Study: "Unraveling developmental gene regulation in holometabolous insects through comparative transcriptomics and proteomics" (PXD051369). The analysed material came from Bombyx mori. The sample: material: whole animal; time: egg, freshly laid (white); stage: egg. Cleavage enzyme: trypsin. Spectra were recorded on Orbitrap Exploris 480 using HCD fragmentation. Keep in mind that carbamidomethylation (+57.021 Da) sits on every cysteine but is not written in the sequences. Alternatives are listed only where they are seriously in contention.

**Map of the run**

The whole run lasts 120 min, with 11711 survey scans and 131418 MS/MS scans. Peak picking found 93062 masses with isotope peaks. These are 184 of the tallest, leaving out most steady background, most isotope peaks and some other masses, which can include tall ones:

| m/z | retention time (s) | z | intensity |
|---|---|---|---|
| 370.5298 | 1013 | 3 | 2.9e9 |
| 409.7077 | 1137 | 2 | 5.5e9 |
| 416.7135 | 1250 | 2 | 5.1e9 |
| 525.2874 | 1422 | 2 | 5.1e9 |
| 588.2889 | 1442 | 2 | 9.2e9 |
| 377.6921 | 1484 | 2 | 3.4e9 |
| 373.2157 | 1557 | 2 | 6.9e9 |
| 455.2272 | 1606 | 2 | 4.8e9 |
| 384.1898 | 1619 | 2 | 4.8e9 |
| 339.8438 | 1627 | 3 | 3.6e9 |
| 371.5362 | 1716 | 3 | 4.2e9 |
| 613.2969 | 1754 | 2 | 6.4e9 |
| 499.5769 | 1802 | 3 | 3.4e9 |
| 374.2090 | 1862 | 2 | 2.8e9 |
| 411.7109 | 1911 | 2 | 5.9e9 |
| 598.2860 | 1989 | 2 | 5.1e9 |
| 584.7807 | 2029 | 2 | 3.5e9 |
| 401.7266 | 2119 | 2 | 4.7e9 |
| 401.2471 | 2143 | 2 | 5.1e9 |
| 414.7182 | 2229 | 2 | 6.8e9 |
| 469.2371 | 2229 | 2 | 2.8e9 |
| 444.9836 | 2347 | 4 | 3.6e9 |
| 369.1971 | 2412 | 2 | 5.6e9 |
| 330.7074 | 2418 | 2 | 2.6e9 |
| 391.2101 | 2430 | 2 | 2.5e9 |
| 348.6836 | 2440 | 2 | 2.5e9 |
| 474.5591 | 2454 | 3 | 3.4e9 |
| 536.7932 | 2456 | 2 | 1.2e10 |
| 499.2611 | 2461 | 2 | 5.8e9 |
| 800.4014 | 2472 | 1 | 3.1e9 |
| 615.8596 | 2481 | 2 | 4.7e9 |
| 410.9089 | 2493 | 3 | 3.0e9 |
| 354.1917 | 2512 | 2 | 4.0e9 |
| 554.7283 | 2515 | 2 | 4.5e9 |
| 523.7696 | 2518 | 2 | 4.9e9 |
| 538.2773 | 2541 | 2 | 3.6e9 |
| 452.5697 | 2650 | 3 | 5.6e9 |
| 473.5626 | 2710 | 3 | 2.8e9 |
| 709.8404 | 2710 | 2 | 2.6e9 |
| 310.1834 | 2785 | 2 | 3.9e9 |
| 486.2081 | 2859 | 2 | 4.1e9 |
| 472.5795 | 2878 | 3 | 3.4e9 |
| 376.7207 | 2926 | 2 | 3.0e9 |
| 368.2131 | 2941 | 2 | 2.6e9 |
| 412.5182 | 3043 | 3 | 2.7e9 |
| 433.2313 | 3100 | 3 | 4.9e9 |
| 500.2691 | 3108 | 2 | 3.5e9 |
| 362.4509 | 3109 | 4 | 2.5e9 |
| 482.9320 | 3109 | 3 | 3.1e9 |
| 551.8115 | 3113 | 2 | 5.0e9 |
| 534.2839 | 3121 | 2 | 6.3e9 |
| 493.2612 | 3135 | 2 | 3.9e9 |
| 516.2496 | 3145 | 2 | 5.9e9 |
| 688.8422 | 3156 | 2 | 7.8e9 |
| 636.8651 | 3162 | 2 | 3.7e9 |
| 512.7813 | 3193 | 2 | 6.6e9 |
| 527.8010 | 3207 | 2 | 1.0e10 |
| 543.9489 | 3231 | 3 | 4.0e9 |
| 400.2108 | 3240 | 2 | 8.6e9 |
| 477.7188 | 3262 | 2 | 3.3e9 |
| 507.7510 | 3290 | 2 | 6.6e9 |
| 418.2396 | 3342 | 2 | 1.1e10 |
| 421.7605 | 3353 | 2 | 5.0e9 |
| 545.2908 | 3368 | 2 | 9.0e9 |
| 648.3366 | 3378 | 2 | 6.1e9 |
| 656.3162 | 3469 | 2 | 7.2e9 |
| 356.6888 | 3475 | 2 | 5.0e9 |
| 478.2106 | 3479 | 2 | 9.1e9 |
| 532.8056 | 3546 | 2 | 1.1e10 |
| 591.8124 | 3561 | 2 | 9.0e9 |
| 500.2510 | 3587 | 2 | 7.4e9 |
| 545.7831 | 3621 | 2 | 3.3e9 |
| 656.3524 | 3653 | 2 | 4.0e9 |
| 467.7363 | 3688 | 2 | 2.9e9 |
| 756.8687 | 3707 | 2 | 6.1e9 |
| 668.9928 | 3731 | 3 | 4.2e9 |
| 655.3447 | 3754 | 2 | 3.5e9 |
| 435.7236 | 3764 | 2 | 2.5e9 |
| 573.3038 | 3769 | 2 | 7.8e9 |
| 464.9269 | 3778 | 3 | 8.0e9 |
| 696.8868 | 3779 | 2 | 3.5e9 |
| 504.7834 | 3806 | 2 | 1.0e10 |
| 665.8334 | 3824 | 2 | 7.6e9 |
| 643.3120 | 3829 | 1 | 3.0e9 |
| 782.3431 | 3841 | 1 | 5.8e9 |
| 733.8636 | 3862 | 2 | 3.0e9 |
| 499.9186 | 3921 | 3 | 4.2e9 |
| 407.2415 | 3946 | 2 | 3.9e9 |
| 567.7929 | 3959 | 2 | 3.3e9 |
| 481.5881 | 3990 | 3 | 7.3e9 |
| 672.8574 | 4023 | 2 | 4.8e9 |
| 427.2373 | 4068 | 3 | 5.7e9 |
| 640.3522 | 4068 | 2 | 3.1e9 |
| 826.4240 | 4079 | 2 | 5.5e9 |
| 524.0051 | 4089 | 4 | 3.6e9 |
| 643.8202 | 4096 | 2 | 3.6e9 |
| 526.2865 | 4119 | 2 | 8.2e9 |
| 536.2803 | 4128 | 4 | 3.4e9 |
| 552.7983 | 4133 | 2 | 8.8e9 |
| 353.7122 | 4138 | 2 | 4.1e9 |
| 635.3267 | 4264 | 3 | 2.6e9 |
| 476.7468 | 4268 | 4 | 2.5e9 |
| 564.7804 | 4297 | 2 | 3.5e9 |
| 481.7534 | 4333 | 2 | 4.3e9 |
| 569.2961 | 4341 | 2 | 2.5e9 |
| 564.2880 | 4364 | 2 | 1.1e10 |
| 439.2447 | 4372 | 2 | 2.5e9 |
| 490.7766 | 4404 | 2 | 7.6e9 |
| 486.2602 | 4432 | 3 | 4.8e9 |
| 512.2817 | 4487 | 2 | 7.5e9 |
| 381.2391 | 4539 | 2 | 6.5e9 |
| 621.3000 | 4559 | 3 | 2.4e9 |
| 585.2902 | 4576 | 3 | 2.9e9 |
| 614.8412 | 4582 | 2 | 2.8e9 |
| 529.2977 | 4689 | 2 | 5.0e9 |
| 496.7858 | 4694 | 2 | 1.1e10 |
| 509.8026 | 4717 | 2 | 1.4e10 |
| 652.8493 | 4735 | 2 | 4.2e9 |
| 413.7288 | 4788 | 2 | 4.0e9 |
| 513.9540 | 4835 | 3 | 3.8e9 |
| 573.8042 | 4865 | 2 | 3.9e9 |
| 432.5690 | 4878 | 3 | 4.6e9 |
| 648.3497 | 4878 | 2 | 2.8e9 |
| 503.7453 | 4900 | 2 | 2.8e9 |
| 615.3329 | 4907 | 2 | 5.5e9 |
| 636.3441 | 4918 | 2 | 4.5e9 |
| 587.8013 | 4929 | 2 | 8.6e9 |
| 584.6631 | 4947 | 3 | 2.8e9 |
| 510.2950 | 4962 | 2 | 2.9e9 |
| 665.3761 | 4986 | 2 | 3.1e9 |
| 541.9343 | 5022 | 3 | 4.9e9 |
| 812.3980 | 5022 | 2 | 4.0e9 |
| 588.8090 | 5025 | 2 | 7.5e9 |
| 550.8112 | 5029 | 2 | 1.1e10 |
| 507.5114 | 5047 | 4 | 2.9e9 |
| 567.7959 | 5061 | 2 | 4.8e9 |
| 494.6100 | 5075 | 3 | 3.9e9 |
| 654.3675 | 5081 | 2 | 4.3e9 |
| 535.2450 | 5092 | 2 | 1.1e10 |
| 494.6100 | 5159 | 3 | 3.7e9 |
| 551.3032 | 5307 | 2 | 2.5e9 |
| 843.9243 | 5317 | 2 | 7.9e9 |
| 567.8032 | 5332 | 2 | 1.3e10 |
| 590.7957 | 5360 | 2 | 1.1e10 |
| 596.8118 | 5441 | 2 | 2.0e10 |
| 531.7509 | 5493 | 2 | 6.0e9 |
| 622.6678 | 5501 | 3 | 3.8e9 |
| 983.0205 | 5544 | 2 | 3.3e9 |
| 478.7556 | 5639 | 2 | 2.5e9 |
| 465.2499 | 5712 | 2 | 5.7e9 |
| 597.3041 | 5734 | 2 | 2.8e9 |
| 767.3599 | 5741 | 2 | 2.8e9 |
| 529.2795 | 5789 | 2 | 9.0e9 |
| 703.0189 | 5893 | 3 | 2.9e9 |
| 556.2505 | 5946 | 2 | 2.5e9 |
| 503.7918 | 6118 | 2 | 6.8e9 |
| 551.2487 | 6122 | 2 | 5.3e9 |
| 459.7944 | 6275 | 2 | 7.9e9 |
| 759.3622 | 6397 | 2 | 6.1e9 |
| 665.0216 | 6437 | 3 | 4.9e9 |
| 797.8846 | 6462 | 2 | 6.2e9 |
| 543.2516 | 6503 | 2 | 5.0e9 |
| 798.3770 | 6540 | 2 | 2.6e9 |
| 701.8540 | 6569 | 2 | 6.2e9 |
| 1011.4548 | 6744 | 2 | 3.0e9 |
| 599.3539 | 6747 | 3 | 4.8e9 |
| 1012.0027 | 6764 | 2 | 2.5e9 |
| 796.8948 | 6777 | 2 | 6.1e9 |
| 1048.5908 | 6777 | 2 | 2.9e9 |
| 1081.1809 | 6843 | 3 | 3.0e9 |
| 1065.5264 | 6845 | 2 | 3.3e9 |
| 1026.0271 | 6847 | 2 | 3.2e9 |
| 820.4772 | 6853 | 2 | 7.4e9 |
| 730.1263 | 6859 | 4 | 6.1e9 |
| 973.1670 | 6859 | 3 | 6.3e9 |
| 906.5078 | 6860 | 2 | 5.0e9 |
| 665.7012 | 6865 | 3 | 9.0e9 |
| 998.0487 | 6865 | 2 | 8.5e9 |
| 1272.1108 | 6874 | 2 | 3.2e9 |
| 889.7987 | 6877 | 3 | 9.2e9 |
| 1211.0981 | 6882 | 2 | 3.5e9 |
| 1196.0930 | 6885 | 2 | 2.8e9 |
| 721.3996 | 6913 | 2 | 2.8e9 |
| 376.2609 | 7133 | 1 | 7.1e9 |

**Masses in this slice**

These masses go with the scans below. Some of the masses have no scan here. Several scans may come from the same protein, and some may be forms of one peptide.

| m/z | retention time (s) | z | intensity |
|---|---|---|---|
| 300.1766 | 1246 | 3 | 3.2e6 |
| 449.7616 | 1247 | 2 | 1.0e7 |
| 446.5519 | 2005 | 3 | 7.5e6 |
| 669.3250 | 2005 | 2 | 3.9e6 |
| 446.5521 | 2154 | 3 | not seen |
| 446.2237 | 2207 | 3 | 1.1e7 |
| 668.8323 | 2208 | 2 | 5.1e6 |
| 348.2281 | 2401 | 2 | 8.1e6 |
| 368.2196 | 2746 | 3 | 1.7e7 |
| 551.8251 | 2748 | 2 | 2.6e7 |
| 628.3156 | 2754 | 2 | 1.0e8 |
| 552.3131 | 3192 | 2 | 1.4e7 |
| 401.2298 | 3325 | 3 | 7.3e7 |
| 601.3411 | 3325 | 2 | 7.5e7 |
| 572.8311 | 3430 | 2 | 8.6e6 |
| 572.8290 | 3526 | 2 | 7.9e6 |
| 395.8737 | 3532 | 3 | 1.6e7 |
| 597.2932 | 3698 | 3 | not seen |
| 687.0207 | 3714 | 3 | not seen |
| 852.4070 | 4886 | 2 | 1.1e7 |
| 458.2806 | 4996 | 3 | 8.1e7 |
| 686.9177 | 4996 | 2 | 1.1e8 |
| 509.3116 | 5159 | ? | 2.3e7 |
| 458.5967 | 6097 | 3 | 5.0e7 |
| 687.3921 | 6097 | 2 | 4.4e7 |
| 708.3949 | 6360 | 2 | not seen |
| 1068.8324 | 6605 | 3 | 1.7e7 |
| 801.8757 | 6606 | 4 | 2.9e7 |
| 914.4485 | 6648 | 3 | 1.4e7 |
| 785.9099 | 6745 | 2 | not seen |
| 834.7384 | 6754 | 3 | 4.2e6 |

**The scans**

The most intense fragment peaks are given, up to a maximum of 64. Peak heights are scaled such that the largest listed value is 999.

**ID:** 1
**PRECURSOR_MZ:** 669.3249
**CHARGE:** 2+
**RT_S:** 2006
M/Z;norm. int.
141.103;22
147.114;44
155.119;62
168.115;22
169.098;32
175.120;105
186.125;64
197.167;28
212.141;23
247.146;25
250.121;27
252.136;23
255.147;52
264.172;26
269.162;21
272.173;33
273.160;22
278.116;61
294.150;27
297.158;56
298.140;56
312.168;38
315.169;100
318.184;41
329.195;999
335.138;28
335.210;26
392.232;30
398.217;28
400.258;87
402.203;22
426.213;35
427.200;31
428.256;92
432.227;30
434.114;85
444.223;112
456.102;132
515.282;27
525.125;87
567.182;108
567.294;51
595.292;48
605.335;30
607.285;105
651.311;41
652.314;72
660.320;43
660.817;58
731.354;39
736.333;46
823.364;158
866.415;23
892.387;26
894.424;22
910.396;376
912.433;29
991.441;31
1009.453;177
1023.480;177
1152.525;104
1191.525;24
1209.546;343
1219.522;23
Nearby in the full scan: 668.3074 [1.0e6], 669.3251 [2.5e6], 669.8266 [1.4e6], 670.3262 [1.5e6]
What each peak is: 168.115 b2-H2O | 169.098 b2-NH3 | 175.120 y1 | 186.125 b2 | 255.147 y2-NH3 | 272.173 y2 | 297.158 b3-H2O | 298.140 b3-NH3 | 312.168 y3-NH3 | 315.169 b3 | 329.195 y3 | 400.258 a4 | 426.213 y4-H2O | 427.200 y4-NH3 | 428.256 b4 | 444.223 y4 | 515.282 b5 | 607.285 y5 | 660.320 parent-H2O++ | 660.817 parent-NH3++ | 736.333 y6 | 823.364 y7 | 892.387 y8-H2O | 894.424 b8 | 910.396 y8 | 991.441 b9-H2O | 1009.453 b9 | 1023.480 y9 | 1152.525 y10 | 1191.525 y11-H2O | 1209.546 y11
Ranking:
1. KGELSSEYN[Deamidated]GPR [99%]
Source protein: Protein disulfide-isomerase (erp57, Q587N3)

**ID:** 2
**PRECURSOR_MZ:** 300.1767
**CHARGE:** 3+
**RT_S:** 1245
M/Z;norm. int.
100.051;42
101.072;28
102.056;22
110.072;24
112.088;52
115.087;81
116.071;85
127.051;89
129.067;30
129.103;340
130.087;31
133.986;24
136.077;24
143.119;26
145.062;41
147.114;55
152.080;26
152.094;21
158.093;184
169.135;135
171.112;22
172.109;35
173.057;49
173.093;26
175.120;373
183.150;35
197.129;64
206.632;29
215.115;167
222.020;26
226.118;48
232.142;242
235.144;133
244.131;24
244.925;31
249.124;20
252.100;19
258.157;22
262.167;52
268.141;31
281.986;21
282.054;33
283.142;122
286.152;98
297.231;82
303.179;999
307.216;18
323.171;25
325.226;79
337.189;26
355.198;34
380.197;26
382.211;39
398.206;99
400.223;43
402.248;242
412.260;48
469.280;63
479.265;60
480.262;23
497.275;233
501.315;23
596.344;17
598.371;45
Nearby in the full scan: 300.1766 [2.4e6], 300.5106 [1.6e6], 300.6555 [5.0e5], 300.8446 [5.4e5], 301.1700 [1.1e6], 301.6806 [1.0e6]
What each peak is: 101.072 internal AG-CO | 112.088 R-NH3 immonium | 129.067 internal AG | 143.119 internal VA-CO | 145.062 a2 | 152.094 y3++ | 158.093 y1-NH3 | 169.135 internal PV-CO | 171.112 internal VA | 173.057 b2 | 175.120 y1 | 197.129 internal PV | 215.115 y2-NH3 | 232.142 y2 | 244.131 internal DK | 283.142 b3-H2O | 286.152 y3-NH3 | 303.179 y3 | 325.226 internal KPV | 380.197 b4-H2O | 398.206 b4 | 402.248 y4 | 469.280 a5 | 479.265 b5-H2O | 497.275 b5 | 501.315 y5 | 596.344 b6 | 598.371 y6
Ranking:
1. GDKPVVAGR [99%]
Source protein: Protein disulfide-isomerase (erp57, Q587N3)

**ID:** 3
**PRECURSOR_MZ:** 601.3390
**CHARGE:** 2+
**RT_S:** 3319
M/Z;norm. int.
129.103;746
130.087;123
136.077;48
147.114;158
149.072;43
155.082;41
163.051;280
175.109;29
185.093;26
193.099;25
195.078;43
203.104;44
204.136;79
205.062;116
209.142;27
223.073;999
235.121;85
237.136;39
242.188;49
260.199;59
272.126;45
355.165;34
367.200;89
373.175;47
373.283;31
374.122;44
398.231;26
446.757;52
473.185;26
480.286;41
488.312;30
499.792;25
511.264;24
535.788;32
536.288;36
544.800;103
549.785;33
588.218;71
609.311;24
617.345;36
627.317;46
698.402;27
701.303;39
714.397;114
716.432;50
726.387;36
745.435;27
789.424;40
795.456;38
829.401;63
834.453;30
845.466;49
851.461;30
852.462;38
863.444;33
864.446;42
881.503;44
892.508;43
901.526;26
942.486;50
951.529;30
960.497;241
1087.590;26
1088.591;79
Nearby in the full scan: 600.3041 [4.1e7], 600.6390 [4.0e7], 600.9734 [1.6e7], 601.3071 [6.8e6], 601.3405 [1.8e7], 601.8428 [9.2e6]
What each peak is: 129.103 y1-H2O | 130.087 y1-NH3 | 147.114 y1 | 242.188 b2 | 260.199 y2 | 355.165 internal KDE-H2O | 373.175 internal KDE | 373.283 y3 | 374.122 internal DEE | 488.312 y4 | 536.288 y9-NH3++ | 544.800 y9++ | 829.401 b7 | 845.466 y7 | 942.486 b8 | 960.497 y8 | 1088.591 y9
Ranking:
1. LKDEEVDIIK [99%]
Source protein: Protein disulfide-isomerase (erp57, Q587N3)

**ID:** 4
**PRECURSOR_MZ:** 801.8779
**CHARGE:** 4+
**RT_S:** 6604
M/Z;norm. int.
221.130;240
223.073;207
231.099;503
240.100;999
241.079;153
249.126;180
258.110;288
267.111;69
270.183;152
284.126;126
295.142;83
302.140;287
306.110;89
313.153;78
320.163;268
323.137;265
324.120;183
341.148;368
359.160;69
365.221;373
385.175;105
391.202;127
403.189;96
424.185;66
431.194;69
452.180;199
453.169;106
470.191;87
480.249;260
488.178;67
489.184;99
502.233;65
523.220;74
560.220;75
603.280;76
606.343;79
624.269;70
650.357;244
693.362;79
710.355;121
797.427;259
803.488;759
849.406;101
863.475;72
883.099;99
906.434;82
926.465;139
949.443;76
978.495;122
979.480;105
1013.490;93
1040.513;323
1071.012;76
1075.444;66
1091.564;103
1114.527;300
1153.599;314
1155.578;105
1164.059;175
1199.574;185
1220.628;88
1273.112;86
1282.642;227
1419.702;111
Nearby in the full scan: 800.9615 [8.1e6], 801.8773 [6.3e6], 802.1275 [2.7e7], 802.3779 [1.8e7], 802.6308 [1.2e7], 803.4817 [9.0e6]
What each peak is: 221.130 internal TF-CO | 231.099 internal TE | 240.100 b2-H2O | 249.126 internal TF | 258.110 b2 | 267.111 internal HE | 284.126 internal TEA-H2O | 302.140 internal TEA | 320.163 internal ATF | 341.148 b3-H2O | 359.160 b3 | 365.221 y3 | 391.202 internal ATFA | 403.189 internal TEAT | 470.191 b4-H2O | 480.249 y4 | 650.357 y6 | 710.355 y12++ | 797.427 y7 | 906.434 y24+++ | 926.465 y8 | 949.443 y16++ | 1013.490 y17++ | 1040.513 y9 | 1071.012 y18++ | 1114.527 y19++ | 1153.599 y10 | 1164.059 y20++ | 1199.574 y21++ | 1273.112 y22++ | 1282.642 y11 | 1419.702 y12
Ranking:
1. EQTEATFAVSDKDDFTHELNEFGIDFAK [99%]
Source protein: Protein disulfide-isomerase (erp57, Q587N3)

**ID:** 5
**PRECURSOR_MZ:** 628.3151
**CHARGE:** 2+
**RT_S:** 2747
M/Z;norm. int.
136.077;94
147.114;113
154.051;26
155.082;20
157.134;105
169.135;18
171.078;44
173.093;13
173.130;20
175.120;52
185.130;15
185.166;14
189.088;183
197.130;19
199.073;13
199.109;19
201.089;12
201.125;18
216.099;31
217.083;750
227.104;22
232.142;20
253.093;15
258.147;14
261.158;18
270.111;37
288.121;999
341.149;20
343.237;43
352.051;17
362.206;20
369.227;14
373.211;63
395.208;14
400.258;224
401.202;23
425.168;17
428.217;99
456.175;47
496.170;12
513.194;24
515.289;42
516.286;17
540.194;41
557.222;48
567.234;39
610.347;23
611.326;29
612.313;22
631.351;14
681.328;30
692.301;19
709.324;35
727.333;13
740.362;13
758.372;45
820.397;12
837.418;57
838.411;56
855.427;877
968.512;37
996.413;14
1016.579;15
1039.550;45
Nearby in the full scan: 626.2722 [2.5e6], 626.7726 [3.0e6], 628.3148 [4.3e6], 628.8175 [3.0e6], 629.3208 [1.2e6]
What each peak is: 147.114 y1 | 155.082 internal GP | 157.134 internal AI-CO | 169.135 internal PV-CO | 173.093 internal EA-CO | 185.130 internal AI | 189.088 a2 | 197.130 internal PV | 199.073 b2-H2O | 199.109 internal PE-CO | 201.089 internal EA | 217.083 b2 | 227.104 internal PE | 270.111 b3-H2O | 288.121 b3 | 341.149 internal PEN | 343.237 y3 | 373.211 a4 | 400.258 y4 | 401.202 b4 | 428.217 y8++ | 456.175 internal PEND | 513.194 internal PENDG | 515.289 y5 | 740.362 y7-H2O | 758.372 y7 | 837.418 y8-H2O | 855.427 y8 | 968.512 y9 | 1039.550 y10
Ranking:
1. SEAIPENDGPVK [99%]
Source protein: Protein disulfide-isomerase (erp57, Q587N3)

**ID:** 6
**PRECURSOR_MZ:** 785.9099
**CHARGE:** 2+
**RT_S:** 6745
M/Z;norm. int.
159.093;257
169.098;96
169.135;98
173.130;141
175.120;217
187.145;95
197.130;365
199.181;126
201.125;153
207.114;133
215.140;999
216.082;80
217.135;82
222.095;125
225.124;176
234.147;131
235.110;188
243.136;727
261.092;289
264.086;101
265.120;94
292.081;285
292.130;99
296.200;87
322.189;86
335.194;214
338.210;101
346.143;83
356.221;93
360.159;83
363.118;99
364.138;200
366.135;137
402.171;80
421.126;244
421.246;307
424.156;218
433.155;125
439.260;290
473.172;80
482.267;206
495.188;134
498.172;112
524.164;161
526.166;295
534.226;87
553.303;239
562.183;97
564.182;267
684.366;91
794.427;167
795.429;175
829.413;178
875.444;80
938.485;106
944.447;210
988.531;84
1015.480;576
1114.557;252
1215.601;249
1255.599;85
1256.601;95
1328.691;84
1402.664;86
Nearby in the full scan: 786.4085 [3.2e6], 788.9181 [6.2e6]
What each peak is: 173.130 internal TV-CO | 201.125 internal TV | 215.140 a2 | 225.124 b2-H2O | 234.147 y2 | 243.136 b2 | 335.194 y3 | 338.210 b3-H2O | 356.221 b3 | 439.260 b4-H2O | 482.267 y4 | 553.303 y5 | 829.413 y7 | 944.447 y8 | 1015.480 y9 | 1114.557 y10 | 1215.601 y11 | 1328.691 y12
Ranking:
1. ELLTVADFEAFTSK [99%]
Source protein: Protein disulfide-isomerase (erp57, Q587N3)

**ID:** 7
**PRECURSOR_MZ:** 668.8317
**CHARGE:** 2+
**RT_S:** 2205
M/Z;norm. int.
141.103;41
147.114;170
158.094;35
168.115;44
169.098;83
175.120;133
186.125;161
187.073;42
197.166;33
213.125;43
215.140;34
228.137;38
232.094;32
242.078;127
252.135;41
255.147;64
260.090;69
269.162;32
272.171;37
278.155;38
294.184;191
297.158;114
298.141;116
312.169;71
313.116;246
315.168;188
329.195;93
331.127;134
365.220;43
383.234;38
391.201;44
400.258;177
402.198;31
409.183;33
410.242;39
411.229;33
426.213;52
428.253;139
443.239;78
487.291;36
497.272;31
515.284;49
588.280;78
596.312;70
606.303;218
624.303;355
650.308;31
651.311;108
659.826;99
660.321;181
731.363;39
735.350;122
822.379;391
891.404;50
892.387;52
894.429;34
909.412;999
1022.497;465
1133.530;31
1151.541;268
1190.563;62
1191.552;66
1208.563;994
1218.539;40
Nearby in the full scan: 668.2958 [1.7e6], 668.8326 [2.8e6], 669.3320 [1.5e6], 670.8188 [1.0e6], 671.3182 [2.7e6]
Against scan 1, the neutral mass is about 0.99 Da lighter. The peaks in common include that scan's b2, b3, b4, b5, b8, y1, y2 and y3. Shifted by that mass: that scan's y4 to 443.239, y5 to 606.303, y6 to 735.350, y7 to 822.379, y8 to 909.412.
What each peak is: 158.094 y1-NH3 | 168.115 b2-H2O | 169.098 b2-NH3 | 175.120 y1 | 186.125 b2 | 187.073 internal GE | 255.147 y2-NH3 | 272.171 y2 | 297.158 b3-H2O | 298.141 b3-NH3 | 312.169 y3-NH3 | 315.168 b3 | 329.195 y3 | 400.258 a4 | 410.242 b4-H2O | 411.229 b4-NH3 | 426.213 y4-NH3 | 428.253 b4 | 443.239 y4 | 487.291 a5 | 497.272 b5-H2O | 515.284 b5 | 606.303 y5 | 659.826 parent-H2O++ | 660.321 parent-NH3++ | 731.363 b7 | 735.350 y6 | 822.379 y7 | 891.404 y8-H2O | 892.387 y8-NH3 | 894.429 b8 | 909.412 y8 | 1022.497 y9 | 1133.530 y10-H2O | 1151.541 y10 | 1208.563 y11
Ranking:
1. KGELSSEYNGPR [99%]
Source protein: Protein disulfide-isomerase (erp57, Q587N3)

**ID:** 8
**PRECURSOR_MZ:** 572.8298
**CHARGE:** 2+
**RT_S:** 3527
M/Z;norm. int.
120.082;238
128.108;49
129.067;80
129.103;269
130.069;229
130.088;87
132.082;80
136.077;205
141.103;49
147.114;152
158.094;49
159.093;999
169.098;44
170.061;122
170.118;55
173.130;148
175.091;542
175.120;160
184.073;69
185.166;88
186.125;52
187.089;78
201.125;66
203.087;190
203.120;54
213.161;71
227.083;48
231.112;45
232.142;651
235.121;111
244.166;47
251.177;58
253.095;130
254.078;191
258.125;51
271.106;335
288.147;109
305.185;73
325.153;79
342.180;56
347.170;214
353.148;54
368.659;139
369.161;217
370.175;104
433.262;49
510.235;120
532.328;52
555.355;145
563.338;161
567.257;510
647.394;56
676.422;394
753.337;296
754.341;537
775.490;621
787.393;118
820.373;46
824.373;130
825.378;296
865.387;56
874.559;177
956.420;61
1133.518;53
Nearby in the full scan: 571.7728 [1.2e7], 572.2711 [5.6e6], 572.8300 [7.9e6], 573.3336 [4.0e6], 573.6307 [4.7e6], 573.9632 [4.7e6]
What each peak is: 129.067 a1 | 129.103 y1-H2O | 130.088 y1-NH3 | 136.077 Y immonium | 147.114 y1 | 244.166 y2 | 253.095 b2-H2O | 254.078 b2-NH3 | 271.106 b2 | 342.180 a3 | 353.148 b3-NH3 | 370.175 b3 | 433.262 internal LYR | 532.328 internal VLYR | 563.338 y4 | 676.422 y5 | 775.490 y6 | 874.559 y7
Ranking:
1. [Acetyl]-NNVVLYRPK [50%]
Source protein: Protein disulfide-isomerase (erp57, Q587N3), if the peptide is right

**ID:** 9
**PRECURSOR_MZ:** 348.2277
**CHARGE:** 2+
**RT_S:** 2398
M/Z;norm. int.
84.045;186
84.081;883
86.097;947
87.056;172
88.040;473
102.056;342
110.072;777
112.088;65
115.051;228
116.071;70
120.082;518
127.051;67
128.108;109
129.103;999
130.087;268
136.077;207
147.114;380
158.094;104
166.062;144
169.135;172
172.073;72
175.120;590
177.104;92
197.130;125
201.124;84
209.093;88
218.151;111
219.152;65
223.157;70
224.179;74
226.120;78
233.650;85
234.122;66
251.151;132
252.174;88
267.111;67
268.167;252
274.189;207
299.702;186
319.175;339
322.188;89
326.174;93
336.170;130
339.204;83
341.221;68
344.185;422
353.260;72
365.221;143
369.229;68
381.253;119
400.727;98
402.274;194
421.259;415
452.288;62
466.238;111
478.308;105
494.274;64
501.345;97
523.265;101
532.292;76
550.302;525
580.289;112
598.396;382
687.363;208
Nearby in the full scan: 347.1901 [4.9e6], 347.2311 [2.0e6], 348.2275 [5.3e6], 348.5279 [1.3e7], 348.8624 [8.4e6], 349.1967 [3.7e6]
What each peak is: 84.081 K-NH3 immonium | 86.097 L/I immonium | 129.103 y1-H2O | 130.087 y1-NH3 | 147.114 y1 | 177.104 b2-H2O | 201.124 y2-NH3 | 218.151 y2 | 268.167 internal PVA | 299.702 y6++ | 365.221 b4 | 381.253 internal PVAL | 402.274 y4 | 452.288 internal PVALA | 478.308 b5 | 501.345 y5 | 598.396 y6
Ranking:
1. PPVALAK [99%]
Source protein: Protein disulfide-isomerase (erp57, Q587N3)

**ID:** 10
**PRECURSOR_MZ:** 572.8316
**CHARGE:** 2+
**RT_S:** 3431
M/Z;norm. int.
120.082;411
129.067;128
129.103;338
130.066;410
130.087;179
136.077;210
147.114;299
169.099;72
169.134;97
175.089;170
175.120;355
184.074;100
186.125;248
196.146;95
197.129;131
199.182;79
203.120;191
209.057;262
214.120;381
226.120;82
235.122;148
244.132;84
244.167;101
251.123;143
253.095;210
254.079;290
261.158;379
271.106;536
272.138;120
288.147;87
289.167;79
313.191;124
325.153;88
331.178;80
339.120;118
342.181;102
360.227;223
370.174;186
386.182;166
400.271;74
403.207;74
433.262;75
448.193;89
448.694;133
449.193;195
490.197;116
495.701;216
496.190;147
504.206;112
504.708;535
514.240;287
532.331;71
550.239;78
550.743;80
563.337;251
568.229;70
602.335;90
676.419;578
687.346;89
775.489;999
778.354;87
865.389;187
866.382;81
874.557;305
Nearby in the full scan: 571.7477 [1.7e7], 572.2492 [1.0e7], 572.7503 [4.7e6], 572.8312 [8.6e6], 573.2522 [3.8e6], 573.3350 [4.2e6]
What each peak is: 129.067 a1 | 129.103 y1-H2O | 130.087 y1-NH3 | 136.077 Y immonium | 147.114 y1 | 244.167 y2 | 253.095 b2-H2O | 254.079 b2-NH3 | 271.106 b2 | 313.191 internal NVV | 342.181 a3 | 370.174 b3 | 400.271 y3 | 433.262 internal LYR | 532.331 internal VLYR | 563.337 y4 | 676.419 y5 | 775.489 y6 | 874.557 y7
Ranking:
1. [Acetyl]-NNVVLYRPK [70%]
Source protein: Protein disulfide-isomerase (erp57, Q587N3), if the peptide is right

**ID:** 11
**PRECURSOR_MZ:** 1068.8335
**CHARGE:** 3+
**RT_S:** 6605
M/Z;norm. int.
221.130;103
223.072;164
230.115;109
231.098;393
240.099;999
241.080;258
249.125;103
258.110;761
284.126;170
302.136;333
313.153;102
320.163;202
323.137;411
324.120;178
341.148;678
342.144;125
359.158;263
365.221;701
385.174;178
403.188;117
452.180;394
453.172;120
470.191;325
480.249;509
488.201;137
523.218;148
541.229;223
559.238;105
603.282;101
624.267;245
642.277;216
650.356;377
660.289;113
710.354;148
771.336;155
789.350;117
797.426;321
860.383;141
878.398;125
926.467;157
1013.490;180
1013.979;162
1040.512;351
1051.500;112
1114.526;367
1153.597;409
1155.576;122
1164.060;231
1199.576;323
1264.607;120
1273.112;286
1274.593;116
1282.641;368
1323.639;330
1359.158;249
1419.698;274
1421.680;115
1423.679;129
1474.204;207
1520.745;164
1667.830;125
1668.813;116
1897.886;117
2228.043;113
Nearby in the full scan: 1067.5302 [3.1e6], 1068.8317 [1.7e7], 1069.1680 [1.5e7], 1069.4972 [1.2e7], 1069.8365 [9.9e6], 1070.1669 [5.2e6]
The same neutral mass as scan 4, in a different charge state and at about the same time. Recurring here: that scan's y11, y12, y12++, y17++, y19++, y20++, y21++ and y22++.
What each peak is: 221.130 internal TF-CO | 230.115 a2 | 231.098 internal TE | 240.099 b2-H2O | 241.080 b2-NH3 | 249.125 internal TF | 258.110 b2 | 284.126 internal TEA-H2O | 302.136 internal TEA | 320.163 internal ATF | 341.148 b3-H2O | 359.158 b3 | 365.221 y3 | 403.188 internal TEAT | 470.191 b4-H2O | 480.249 y4 | 488.201 b4 | 541.229 b5-H2O | 559.238 b5 | 642.277 b6-H2O | 650.356 y6 | 660.289 b6 | 710.354 y12++ | 789.350 b7-H2O | 797.426 y7 | 860.383 b8-H2O | 878.398 b8 | 926.467 y8 | 1013.490 y17++ | 1040.512 y9 | 1114.526 y19++ | 1153.597 y10 | 1164.060 y20++ | 1199.576 y21++ | 1273.112 y22++ | 1282.641 y11 | 1323.639 y23++ | 1359.158 y24++ | 1419.698 y12 | 1423.679 y25++ | 1474.204 y26++ | 1520.745 y13 | 1667.830 y14 | 1897.886 y16 | 2228.043 y19
Ranking:
1. EQTEATFAVSDKDDFTHELNEFGIDFAK [99%]
Source protein: Protein disulfide-isomerase (erp57, Q587N3)

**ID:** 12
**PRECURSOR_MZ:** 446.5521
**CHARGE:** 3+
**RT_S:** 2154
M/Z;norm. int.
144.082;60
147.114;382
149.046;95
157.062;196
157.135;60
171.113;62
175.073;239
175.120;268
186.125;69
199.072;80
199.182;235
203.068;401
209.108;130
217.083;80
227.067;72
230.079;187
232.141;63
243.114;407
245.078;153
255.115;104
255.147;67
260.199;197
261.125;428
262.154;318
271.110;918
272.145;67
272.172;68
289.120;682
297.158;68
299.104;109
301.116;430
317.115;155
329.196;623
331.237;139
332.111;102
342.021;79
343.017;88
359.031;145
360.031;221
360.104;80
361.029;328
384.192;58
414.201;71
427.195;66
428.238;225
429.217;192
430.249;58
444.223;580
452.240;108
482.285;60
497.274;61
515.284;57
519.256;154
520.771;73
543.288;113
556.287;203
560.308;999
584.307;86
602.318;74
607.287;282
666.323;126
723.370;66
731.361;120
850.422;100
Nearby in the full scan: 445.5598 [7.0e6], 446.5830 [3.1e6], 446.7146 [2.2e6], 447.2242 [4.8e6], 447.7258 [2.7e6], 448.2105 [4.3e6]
The same neutral mass as scan 1, in a different charge state, but 2 min later. The peaks in common include scan 1's b2, b5, y1, y2, y3, y4 and y5.
What each peak is: 175.120 y1 | 186.125 b2 | 255.147 y2-NH3 | 272.172 y2 | 297.158 b3-H2O | 329.196 y3 | 427.195 y4-NH3 | 444.223 y4 | 497.274 b5-H2O | 515.284 b5 | 584.307 b6-H2O | 602.318 b6 | 607.287 y5 | 731.361 b7
Ranking:
1. KGELSSEYN[Deamidated]GPR [99%]
Source protein: Protein disulfide-isomerase (erp57, Q587N3)

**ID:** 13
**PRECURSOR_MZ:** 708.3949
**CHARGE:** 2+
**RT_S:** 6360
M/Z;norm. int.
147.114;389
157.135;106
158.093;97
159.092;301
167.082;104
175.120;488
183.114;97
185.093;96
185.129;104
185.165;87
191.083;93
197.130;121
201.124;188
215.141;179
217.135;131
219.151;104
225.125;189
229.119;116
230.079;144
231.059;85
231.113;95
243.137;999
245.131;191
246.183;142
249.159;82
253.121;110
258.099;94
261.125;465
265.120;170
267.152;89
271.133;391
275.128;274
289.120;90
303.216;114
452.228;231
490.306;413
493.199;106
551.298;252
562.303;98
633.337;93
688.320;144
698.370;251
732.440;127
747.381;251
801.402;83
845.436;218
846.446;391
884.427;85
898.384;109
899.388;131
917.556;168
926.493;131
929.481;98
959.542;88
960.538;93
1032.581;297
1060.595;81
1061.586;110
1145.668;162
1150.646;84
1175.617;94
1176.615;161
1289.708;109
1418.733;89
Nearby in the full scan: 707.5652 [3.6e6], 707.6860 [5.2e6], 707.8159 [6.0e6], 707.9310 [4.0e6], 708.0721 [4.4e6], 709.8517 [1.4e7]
What each peak is: 147.114 y1 | 243.137 a2 | 246.183 y2 | 253.121 b2-H2O | 271.133 b2 | 490.306 y4 | 732.440 y6 | 917.556 y8 | 926.493 b8 | 1032.581 y9 | 1145.668 y10
Ranking:
1. [Acetyl]-DLLDGKLEPFVK [75%]
Source protein: Protein disulfide-isomerase (erp57, Q587N3), if the peptide is right

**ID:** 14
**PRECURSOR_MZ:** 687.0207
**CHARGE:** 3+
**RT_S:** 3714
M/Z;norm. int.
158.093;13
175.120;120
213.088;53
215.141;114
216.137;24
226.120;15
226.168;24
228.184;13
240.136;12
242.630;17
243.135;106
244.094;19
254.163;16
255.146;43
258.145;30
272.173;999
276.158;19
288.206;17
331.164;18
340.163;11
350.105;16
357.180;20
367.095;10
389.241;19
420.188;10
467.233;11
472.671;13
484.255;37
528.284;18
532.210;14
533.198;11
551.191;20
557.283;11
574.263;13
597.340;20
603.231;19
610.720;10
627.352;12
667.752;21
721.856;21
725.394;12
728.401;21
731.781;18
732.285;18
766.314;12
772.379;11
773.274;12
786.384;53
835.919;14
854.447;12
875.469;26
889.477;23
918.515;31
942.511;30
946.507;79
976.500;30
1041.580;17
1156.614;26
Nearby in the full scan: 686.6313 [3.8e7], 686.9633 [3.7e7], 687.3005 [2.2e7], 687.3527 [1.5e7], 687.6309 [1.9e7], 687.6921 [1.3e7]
What each peak is: 258.145 y2-H2O | 276.158 y2 | 389.241 y3 | 528.284 b4 | 557.283 y10++ | 627.352 b5 | 721.856 b13++ | 728.401 b6 | 786.384 b14++ | 835.919 b15++ | 875.469 b7 | 889.477 y8 | 918.515 a8 | 946.507 b8 | 976.500 y9
Ranking:
1. LREEVTFAHSSANEVLEK [99%]
Source protein: Protein disulfide-isomerase (erp57, Q587N3)

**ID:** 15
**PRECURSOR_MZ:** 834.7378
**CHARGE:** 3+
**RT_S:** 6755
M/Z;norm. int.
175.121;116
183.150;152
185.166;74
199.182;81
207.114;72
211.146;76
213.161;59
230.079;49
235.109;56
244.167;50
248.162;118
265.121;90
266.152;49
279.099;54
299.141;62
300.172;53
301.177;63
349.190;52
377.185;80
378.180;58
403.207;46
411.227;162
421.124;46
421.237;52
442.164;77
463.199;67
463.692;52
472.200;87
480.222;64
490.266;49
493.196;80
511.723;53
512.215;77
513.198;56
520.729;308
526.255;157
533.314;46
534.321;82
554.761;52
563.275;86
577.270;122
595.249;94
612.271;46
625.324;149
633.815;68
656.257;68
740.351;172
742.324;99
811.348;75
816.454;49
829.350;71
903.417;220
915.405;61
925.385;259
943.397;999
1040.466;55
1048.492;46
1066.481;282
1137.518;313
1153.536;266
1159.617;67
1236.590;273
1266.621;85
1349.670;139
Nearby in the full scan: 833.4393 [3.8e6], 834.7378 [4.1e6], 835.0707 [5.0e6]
What each peak is: 183.150 internal PL-CO | 185.166 internal IV-CO | 207.114 internal FS-CO | 211.146 internal PL | 213.161 internal IV | 230.079 b2 | 235.109 internal FS | 248.162 y2 | 265.121 internal YT | 279.099 internal YD | 411.227 y3 | 442.164 internal YYD | 463.199 b4-NH3 | 463.692 b8-NH3++ | 472.200 b8++ | 480.222 b4 | 493.196 internal YDVD | 511.723 b9-H2O++ | 512.215 b9-NH3++ | 513.198 internal AYYD | 520.729 b9++ | 526.255 y4 | 577.270 b10++ | 595.249 b5 | 625.324 y5 | 633.815 b11++ | 740.351 y6 | 742.324 b6 | 811.348 b7-H2O | 829.350 b7 | 903.417 y7 | 915.405 a8 | 925.385 b8-H2O | 943.397 b8 | 1066.481 y8 | 1137.518 y9 | 1153.536 b10 | 1236.590 y10 | 1266.621 b11 | 1349.670 y11
Ranking:
1. DNIHDFSNPLIVAYYDVDYTK [99%]
Source protein: Protein disulfide-isomerase (erp57, Q587N3)

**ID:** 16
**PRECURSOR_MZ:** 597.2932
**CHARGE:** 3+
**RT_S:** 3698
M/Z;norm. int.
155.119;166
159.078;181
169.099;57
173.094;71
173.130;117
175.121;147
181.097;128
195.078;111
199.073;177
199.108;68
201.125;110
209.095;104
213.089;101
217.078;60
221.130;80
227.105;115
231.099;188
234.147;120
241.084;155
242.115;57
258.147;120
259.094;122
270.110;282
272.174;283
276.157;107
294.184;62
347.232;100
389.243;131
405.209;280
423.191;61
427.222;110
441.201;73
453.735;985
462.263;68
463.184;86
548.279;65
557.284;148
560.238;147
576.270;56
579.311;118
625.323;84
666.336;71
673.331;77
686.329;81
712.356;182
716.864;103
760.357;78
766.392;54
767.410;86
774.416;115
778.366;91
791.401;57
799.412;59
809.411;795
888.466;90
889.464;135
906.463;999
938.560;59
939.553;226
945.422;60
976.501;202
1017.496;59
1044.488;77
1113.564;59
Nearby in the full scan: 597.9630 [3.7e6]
Against scan 14, the neutral mass is about 269.18 Da lighter. The peaks in common include scan 14's y2, y3, y8, y9 and y10++. Moved by the same mass: that scan's b4 to 259.094 (b2 here).
What each peak is: 231.099 a2 | 241.084 b2-H2O | 258.147 y2-H2O | 259.094 b2 | 276.157 y2 | 389.243 y3 | 441.201 b4-H2O | 548.279 y10-H2O++ | 557.284 y10++ | 666.336 y12++ | 716.864 y13++ | 766.392 y14++ | 889.464 y8 | 976.501 y9 | 1113.564 y10
Ranking:
1. EEVTFAHSSANEVLEK [99%]
Source protein: Protein disulfide-isomerase (erp57, Q587N3)

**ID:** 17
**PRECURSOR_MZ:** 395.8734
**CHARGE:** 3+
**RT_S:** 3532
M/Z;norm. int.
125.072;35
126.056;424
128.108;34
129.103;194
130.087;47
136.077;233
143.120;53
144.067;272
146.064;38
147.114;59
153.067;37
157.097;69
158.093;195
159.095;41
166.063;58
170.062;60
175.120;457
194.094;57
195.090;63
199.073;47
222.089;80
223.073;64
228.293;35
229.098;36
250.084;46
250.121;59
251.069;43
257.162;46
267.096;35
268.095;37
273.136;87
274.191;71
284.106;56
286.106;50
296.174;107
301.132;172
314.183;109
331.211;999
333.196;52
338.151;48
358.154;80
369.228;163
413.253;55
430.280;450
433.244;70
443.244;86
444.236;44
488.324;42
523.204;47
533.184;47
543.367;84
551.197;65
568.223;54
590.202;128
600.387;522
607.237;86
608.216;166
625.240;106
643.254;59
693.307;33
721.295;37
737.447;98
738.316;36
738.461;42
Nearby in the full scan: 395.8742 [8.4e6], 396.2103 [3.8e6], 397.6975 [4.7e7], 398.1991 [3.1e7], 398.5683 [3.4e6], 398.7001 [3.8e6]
What each peak is: 129.103 internal VG-CO | 136.077 Y immonium | 144.067 a1 | 157.097 internal VG | 158.093 y1-NH3 | 159.095 y1-NH3 iso1 | 175.120 y1 | 195.090 internal HG | 257.162 y2-NH3 | 268.095 b2-H2O | 273.136 internal YH-CO | 274.191 y2 | 286.106 b2 | 301.132 internal YH | 314.183 y3-NH3 | 331.211 y3 | 358.154 internal YHG | 369.228 y7++ | 413.253 y4-NH3 | 430.280 y4 | 543.367 y5 | 568.223 b4-H2O | 600.387 y6 | 625.240 b5-H2O | 643.254 b5 | 737.447 y7
Ranking:
1. [Acetyl]-ENYHGLVGVR [85%]
Source protein: Protein disulfide-isomerase (erp57, Q587N3)

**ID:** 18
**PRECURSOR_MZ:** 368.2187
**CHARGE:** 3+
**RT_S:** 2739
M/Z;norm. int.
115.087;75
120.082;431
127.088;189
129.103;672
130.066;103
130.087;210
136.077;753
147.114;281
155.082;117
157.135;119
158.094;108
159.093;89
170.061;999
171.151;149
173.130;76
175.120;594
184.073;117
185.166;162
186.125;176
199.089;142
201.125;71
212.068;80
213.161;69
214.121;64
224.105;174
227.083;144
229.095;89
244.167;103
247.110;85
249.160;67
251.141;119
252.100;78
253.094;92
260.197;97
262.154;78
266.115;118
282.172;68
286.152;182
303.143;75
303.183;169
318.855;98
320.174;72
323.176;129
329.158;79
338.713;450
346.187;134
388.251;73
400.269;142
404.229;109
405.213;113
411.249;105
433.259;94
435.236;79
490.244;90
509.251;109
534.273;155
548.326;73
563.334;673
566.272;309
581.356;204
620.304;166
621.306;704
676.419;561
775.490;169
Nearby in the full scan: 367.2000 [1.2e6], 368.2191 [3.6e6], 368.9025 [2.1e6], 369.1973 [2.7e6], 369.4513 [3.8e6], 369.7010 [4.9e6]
What each peak is: 129.103 y1-H2O | 130.087 y1-NH3 | 136.077 Y immonium | 147.114 y1 | 212.068 b2-NH3 | 229.095 b2 | 244.167 y2 | 282.172 y4++ | 338.713 y5++ | 388.251 y6++ | 400.269 y3 | 433.259 internal LYR | 563.334 y4 | 676.419 y5 | 775.490 y6
Ranking:
1. NNVVLYRPK [99%]
Source protein: Protein disulfide-isomerase (erp57, Q587N3)

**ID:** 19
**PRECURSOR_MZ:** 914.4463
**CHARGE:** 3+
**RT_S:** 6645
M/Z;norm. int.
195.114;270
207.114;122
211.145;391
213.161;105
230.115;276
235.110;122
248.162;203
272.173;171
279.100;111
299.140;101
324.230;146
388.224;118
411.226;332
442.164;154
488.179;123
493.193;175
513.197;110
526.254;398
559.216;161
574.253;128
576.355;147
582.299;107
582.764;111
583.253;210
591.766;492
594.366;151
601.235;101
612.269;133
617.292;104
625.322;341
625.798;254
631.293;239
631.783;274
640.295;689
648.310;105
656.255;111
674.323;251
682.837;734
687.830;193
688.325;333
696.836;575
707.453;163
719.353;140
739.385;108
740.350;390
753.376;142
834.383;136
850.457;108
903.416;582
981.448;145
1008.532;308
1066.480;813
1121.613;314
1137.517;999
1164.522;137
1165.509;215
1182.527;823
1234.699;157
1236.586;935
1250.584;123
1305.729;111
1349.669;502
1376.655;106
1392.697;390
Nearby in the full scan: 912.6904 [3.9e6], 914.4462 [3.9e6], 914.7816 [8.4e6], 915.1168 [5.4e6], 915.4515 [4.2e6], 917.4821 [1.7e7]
Relative to scan 15, the neutral mass is about 239.13 Da heavier. Shared peaks include scan 15's y4, y5, y6, y7, y8, y9, y10 and y11. Shifted by that mass, divided by the ion's charge: scan 15's b4 to 719.353 (b6 here), b5 to 834.383 (b7 here), b6 to 981.448 (b8 here), b8 to 1182.527 (b10 here), b8++ to 591.766 (b10++ here).
What each peak is: 211.145 internal PL | 213.161 internal IV | 235.110 b4++ | 248.162 y2 | 279.100 internal YD | 324.230 internal PLI | 411.226 y3 | 442.164 internal YYD | 493.193 internal YDVD | 513.197 internal AYYD | 526.254 y4 | 582.764 b10-H2O++ | 583.253 b10-NH3++ | 591.766 b10++ | 625.322 y5 | 631.293 b11-H2O++ | 631.783 b11-NH3++ | 640.295 b11++ | 687.830 b12-H2O++ | 688.325 b12-NH3++ | 696.836 b12++ | 719.353 b6 | 740.350 y6 | 753.376 b13++ | 834.383 b7 | 903.416 y7 | 981.448 b8 | 1066.480 y8 | 1137.517 y9 | 1164.522 b10-H2O | 1165.509 b10-NH3 | 1182.527 b10 | 1236.586 y10 | 1349.669 y11
Ranking:
1. [Gln->pyro-Glu]-QKDNIHDFSNPLIVAYYDVDYTK [99%]
Source protein: Protein disulfide-isomerase (erp57, Q587N3)

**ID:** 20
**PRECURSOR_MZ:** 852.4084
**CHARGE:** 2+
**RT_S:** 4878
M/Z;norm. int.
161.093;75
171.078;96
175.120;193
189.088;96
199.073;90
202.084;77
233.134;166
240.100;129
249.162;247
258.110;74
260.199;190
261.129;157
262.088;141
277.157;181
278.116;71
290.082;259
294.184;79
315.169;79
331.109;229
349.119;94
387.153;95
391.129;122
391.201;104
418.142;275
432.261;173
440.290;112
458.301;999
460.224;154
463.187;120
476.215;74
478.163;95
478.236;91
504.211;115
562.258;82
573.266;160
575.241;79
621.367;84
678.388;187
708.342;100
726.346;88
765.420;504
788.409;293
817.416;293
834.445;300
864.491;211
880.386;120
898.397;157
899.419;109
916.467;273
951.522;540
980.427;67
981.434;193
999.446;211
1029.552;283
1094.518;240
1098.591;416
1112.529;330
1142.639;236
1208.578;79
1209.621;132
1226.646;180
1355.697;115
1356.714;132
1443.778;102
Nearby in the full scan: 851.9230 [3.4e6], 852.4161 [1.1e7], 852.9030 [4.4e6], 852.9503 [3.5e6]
What each peak is: 161.093 a2 | 171.078 b2-H2O | 189.088 b2 | 260.199 y2 | 331.109 b3-H2O | 349.119 b3 | 391.129 internal TCE | 418.142 internal CEQ | 440.290 y4-H2O | 458.301 y4 | 478.163 b4 | 621.367 y5 | 678.388 y6 | 765.420 y7 | 864.491 y8 | 951.522 y9 | 1098.591 y10 | 1209.621 y11-NH3 | 1226.646 y11 | 1355.697 y12
Ranking:
1. STCEQFSVSGYPTLK [99%]
Source protein: Protein disulfide-isomerase (erp57, Q587N3)

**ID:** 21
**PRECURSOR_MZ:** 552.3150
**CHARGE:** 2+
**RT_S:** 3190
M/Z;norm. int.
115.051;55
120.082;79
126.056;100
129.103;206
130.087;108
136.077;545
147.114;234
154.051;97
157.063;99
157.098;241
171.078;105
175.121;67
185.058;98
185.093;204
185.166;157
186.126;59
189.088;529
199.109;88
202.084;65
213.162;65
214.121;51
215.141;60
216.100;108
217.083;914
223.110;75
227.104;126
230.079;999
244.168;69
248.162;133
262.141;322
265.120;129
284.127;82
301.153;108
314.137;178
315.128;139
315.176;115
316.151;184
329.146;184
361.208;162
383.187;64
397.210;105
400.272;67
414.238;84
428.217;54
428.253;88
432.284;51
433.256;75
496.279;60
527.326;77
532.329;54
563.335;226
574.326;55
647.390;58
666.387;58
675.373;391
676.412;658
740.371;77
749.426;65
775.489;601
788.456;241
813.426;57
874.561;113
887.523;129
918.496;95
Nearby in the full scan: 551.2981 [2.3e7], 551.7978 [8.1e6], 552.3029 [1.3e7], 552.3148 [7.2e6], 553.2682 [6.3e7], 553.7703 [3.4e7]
Against scan 18, this peptide measures about 0.98 Da heavier. Shared peaks include scan 18's y1, y2, y3, y4 and y6. Shifted by that mass: that scan's b2 to 230.079.
What each peak is: 129.103 y1-H2O | 130.087 y1-NH3 | 136.077 Y immonium | 147.114 y1 | 202.084 a2 | 230.079 b2 | 244.168 y2 | 301.153 a3 | 329.146 b3 | 400.272 y3 | 428.217 b4 | 433.256 internal LYR | 532.329 internal VLYR | 563.335 y4 | 775.489 y6 | 874.561 y7
Ranking:
1. NN[Deamidated]VVLYRPK [70%]
2. N[Deamidated]NVVLYRPK [30%]
Source protein: Protein disulfide-isomerase (erp57, Q587N3)

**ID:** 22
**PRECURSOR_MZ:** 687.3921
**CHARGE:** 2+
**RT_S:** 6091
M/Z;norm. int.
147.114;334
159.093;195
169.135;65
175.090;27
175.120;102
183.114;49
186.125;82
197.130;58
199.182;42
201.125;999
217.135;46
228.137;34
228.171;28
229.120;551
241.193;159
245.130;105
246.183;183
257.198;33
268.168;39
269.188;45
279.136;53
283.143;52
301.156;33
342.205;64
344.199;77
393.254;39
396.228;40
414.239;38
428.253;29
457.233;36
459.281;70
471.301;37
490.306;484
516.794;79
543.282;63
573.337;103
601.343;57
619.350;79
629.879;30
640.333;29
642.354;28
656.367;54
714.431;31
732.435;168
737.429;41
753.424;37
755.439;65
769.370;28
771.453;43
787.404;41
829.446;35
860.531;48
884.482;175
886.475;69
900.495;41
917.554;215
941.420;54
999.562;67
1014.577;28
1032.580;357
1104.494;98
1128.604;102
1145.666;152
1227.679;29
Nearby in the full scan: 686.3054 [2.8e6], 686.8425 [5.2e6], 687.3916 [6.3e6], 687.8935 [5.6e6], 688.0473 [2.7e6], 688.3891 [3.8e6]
What each peak is: 147.114 y1 | 186.125 internal GK | 201.125 a2 | 217.135 internal PF-CO | 228.171 y2-H2O | 229.120 b2 | 245.130 internal PF | 246.183 y2 | 301.156 internal DGK | 342.205 b3 | 344.199 internal PFV | 393.254 y3 | 414.239 internal LDGK | 428.253 internal GKLE | 457.233 b4 | 459.281 y8++ | 490.306 y4 | 516.794 y9++ | 573.337 y10++ | 601.343 y5-H2O | 619.350 y5 | 629.879 y11++ | 642.354 b6 | 714.431 y6-H2O | 732.435 y6 | 737.429 b7-H2O | 755.439 b7 | 860.531 y7 | 884.482 b8 | 917.554 y8 | 1014.577 y9-H2O | 1032.580 y9 | 1128.604 b10 | 1145.666 y10 | 1227.679 b11
Ranking:
1. DLLDGKLEPFVK [99%]
Source protein: Protein disulfide-isomerase (erp57, Q587N3)

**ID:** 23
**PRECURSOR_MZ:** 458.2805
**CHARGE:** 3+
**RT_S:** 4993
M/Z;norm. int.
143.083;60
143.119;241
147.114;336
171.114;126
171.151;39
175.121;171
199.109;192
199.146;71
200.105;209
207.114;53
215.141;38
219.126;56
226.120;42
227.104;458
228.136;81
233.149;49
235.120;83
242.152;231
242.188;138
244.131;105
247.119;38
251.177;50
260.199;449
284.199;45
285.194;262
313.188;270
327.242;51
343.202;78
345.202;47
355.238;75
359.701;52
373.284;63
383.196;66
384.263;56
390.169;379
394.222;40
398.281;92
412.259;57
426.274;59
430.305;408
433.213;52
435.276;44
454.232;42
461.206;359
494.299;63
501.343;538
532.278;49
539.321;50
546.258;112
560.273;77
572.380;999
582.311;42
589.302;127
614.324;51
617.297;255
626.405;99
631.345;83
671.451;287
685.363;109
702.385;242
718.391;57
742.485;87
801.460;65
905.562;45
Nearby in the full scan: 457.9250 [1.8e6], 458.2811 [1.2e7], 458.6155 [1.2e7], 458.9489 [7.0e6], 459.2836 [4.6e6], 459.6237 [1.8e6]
What each peak is: 143.083 internal AA | 143.119 internal AV-CO | 147.114 y1 | 171.114 internal AV | 199.109 internal PE-CO | 200.105 internal AAG | 227.104 internal PE | 242.152 internal AVA | 242.188 b2 | 251.177 y5++ | 260.199 y2 | 284.199 internal GLL | 313.188 internal AVAA | 355.238 internal AGLL | 373.284 y3 | 390.169 internal PEY | 430.305 y4 | 461.206 internal PEYA | 501.343 y5 | 560.273 internal PEYAV | 572.380 y6 | 614.324 b5-NH3 | 631.345 b5 | 671.451 y7 | 685.363 b6-NH3 | 702.385 b6 | 742.485 y8 | 801.460 b7
Ranking:
1. LKPEYAVAAGLLK [99%]
Source protein: Protein disulfide-isomerase (erp57, Q587N3)

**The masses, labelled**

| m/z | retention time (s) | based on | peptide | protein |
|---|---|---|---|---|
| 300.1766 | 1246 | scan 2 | GDKPVVAGR | erp57 |
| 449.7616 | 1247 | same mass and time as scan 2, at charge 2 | GDKPVVAGR | erp57 |
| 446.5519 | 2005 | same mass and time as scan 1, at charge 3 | KGELSSEYN[Deamidated]GPR | erp57 |
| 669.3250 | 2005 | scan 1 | KGELSSEYN[Deamidated]GPR | erp57 |
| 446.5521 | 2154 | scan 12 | KGELSSEYN[Deamidated]GPR | erp57 |
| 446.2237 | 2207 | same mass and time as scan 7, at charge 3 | KGELSSEYNGPR | erp57 |
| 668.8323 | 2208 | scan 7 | KGELSSEYNGPR | erp57 |
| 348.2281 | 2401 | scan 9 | PPVALAK | erp57 |
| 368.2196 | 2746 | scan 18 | NNVVLYRPK | erp57 |
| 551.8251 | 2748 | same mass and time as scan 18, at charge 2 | NNVVLYRPK | erp57 |
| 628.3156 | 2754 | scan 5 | SEAIPENDGPVK | erp57 |
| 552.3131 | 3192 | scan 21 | NN[Deamidated]VVLYRPK (site uncertain) | erp57 |
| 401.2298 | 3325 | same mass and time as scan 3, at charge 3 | LKDEEVDIIK | erp57 |
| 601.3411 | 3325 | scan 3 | LKDEEVDIIK | erp57 |
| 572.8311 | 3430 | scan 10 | [Acetyl]-NNVVLYRPK (uncertain) | erp57, if the peptide is right |
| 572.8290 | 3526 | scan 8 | [Acetyl]-NNVVLYRPK (only a guess) | erp57, if the peptide is right |
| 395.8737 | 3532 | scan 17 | [Acetyl]-ENYHGLVGVR | erp57 |
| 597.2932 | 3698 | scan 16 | EEVTFAHSSANEVLEK | erp57 |
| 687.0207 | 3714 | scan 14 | LREEVTFAHSSANEVLEK | erp57 |
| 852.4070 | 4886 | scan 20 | STCEQFSVSGYPTLK | erp57 |
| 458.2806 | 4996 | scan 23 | LKPEYAVAAGLLK | erp57 |
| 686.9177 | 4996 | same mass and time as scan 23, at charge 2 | LKPEYAVAAGLLK | erp57 |
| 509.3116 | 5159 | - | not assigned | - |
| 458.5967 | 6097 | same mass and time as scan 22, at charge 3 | DLLDGKLEPFVK | erp57 |
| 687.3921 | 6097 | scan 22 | DLLDGKLEPFVK | erp57 |
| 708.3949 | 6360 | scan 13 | [Acetyl]-DLLDGKLEPFVK (uncertain) | erp57, if the peptide is right |
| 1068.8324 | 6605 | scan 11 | EQTEATFAVSDKDDFTHELNEFGIDFAK | erp57 |
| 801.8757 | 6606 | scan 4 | EQTEATFAVSDKDDFTHELNEFGIDFAK | erp57 |
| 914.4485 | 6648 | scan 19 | [Gln->pyro-Glu]-QKDNIHDFSNPLIVAYYDVDYTK | erp57 |
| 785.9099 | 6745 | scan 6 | ELLTVADFEAFTSK | erp57 |
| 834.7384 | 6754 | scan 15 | DNIHDFSNPLIVAYYDVDYTK | erp57 |

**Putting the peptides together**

- Scans 1, 2, 3, 4, 5, 6, 7, 9, 11, 12, 14, 15, 16, 17, 18, 19, 20, 21, 22 and 23: 16 peptides of Protein disulfide-isomerase (erp57, Q587N3). These scans cover residues 57-69, 73-79, 88-102, 106-117, 136-149, 175-192, 197-205, 233-265, 283-319, 343-366 and 410-419 of its 491 residues. Scans 8, 10 and 13 may belong here too.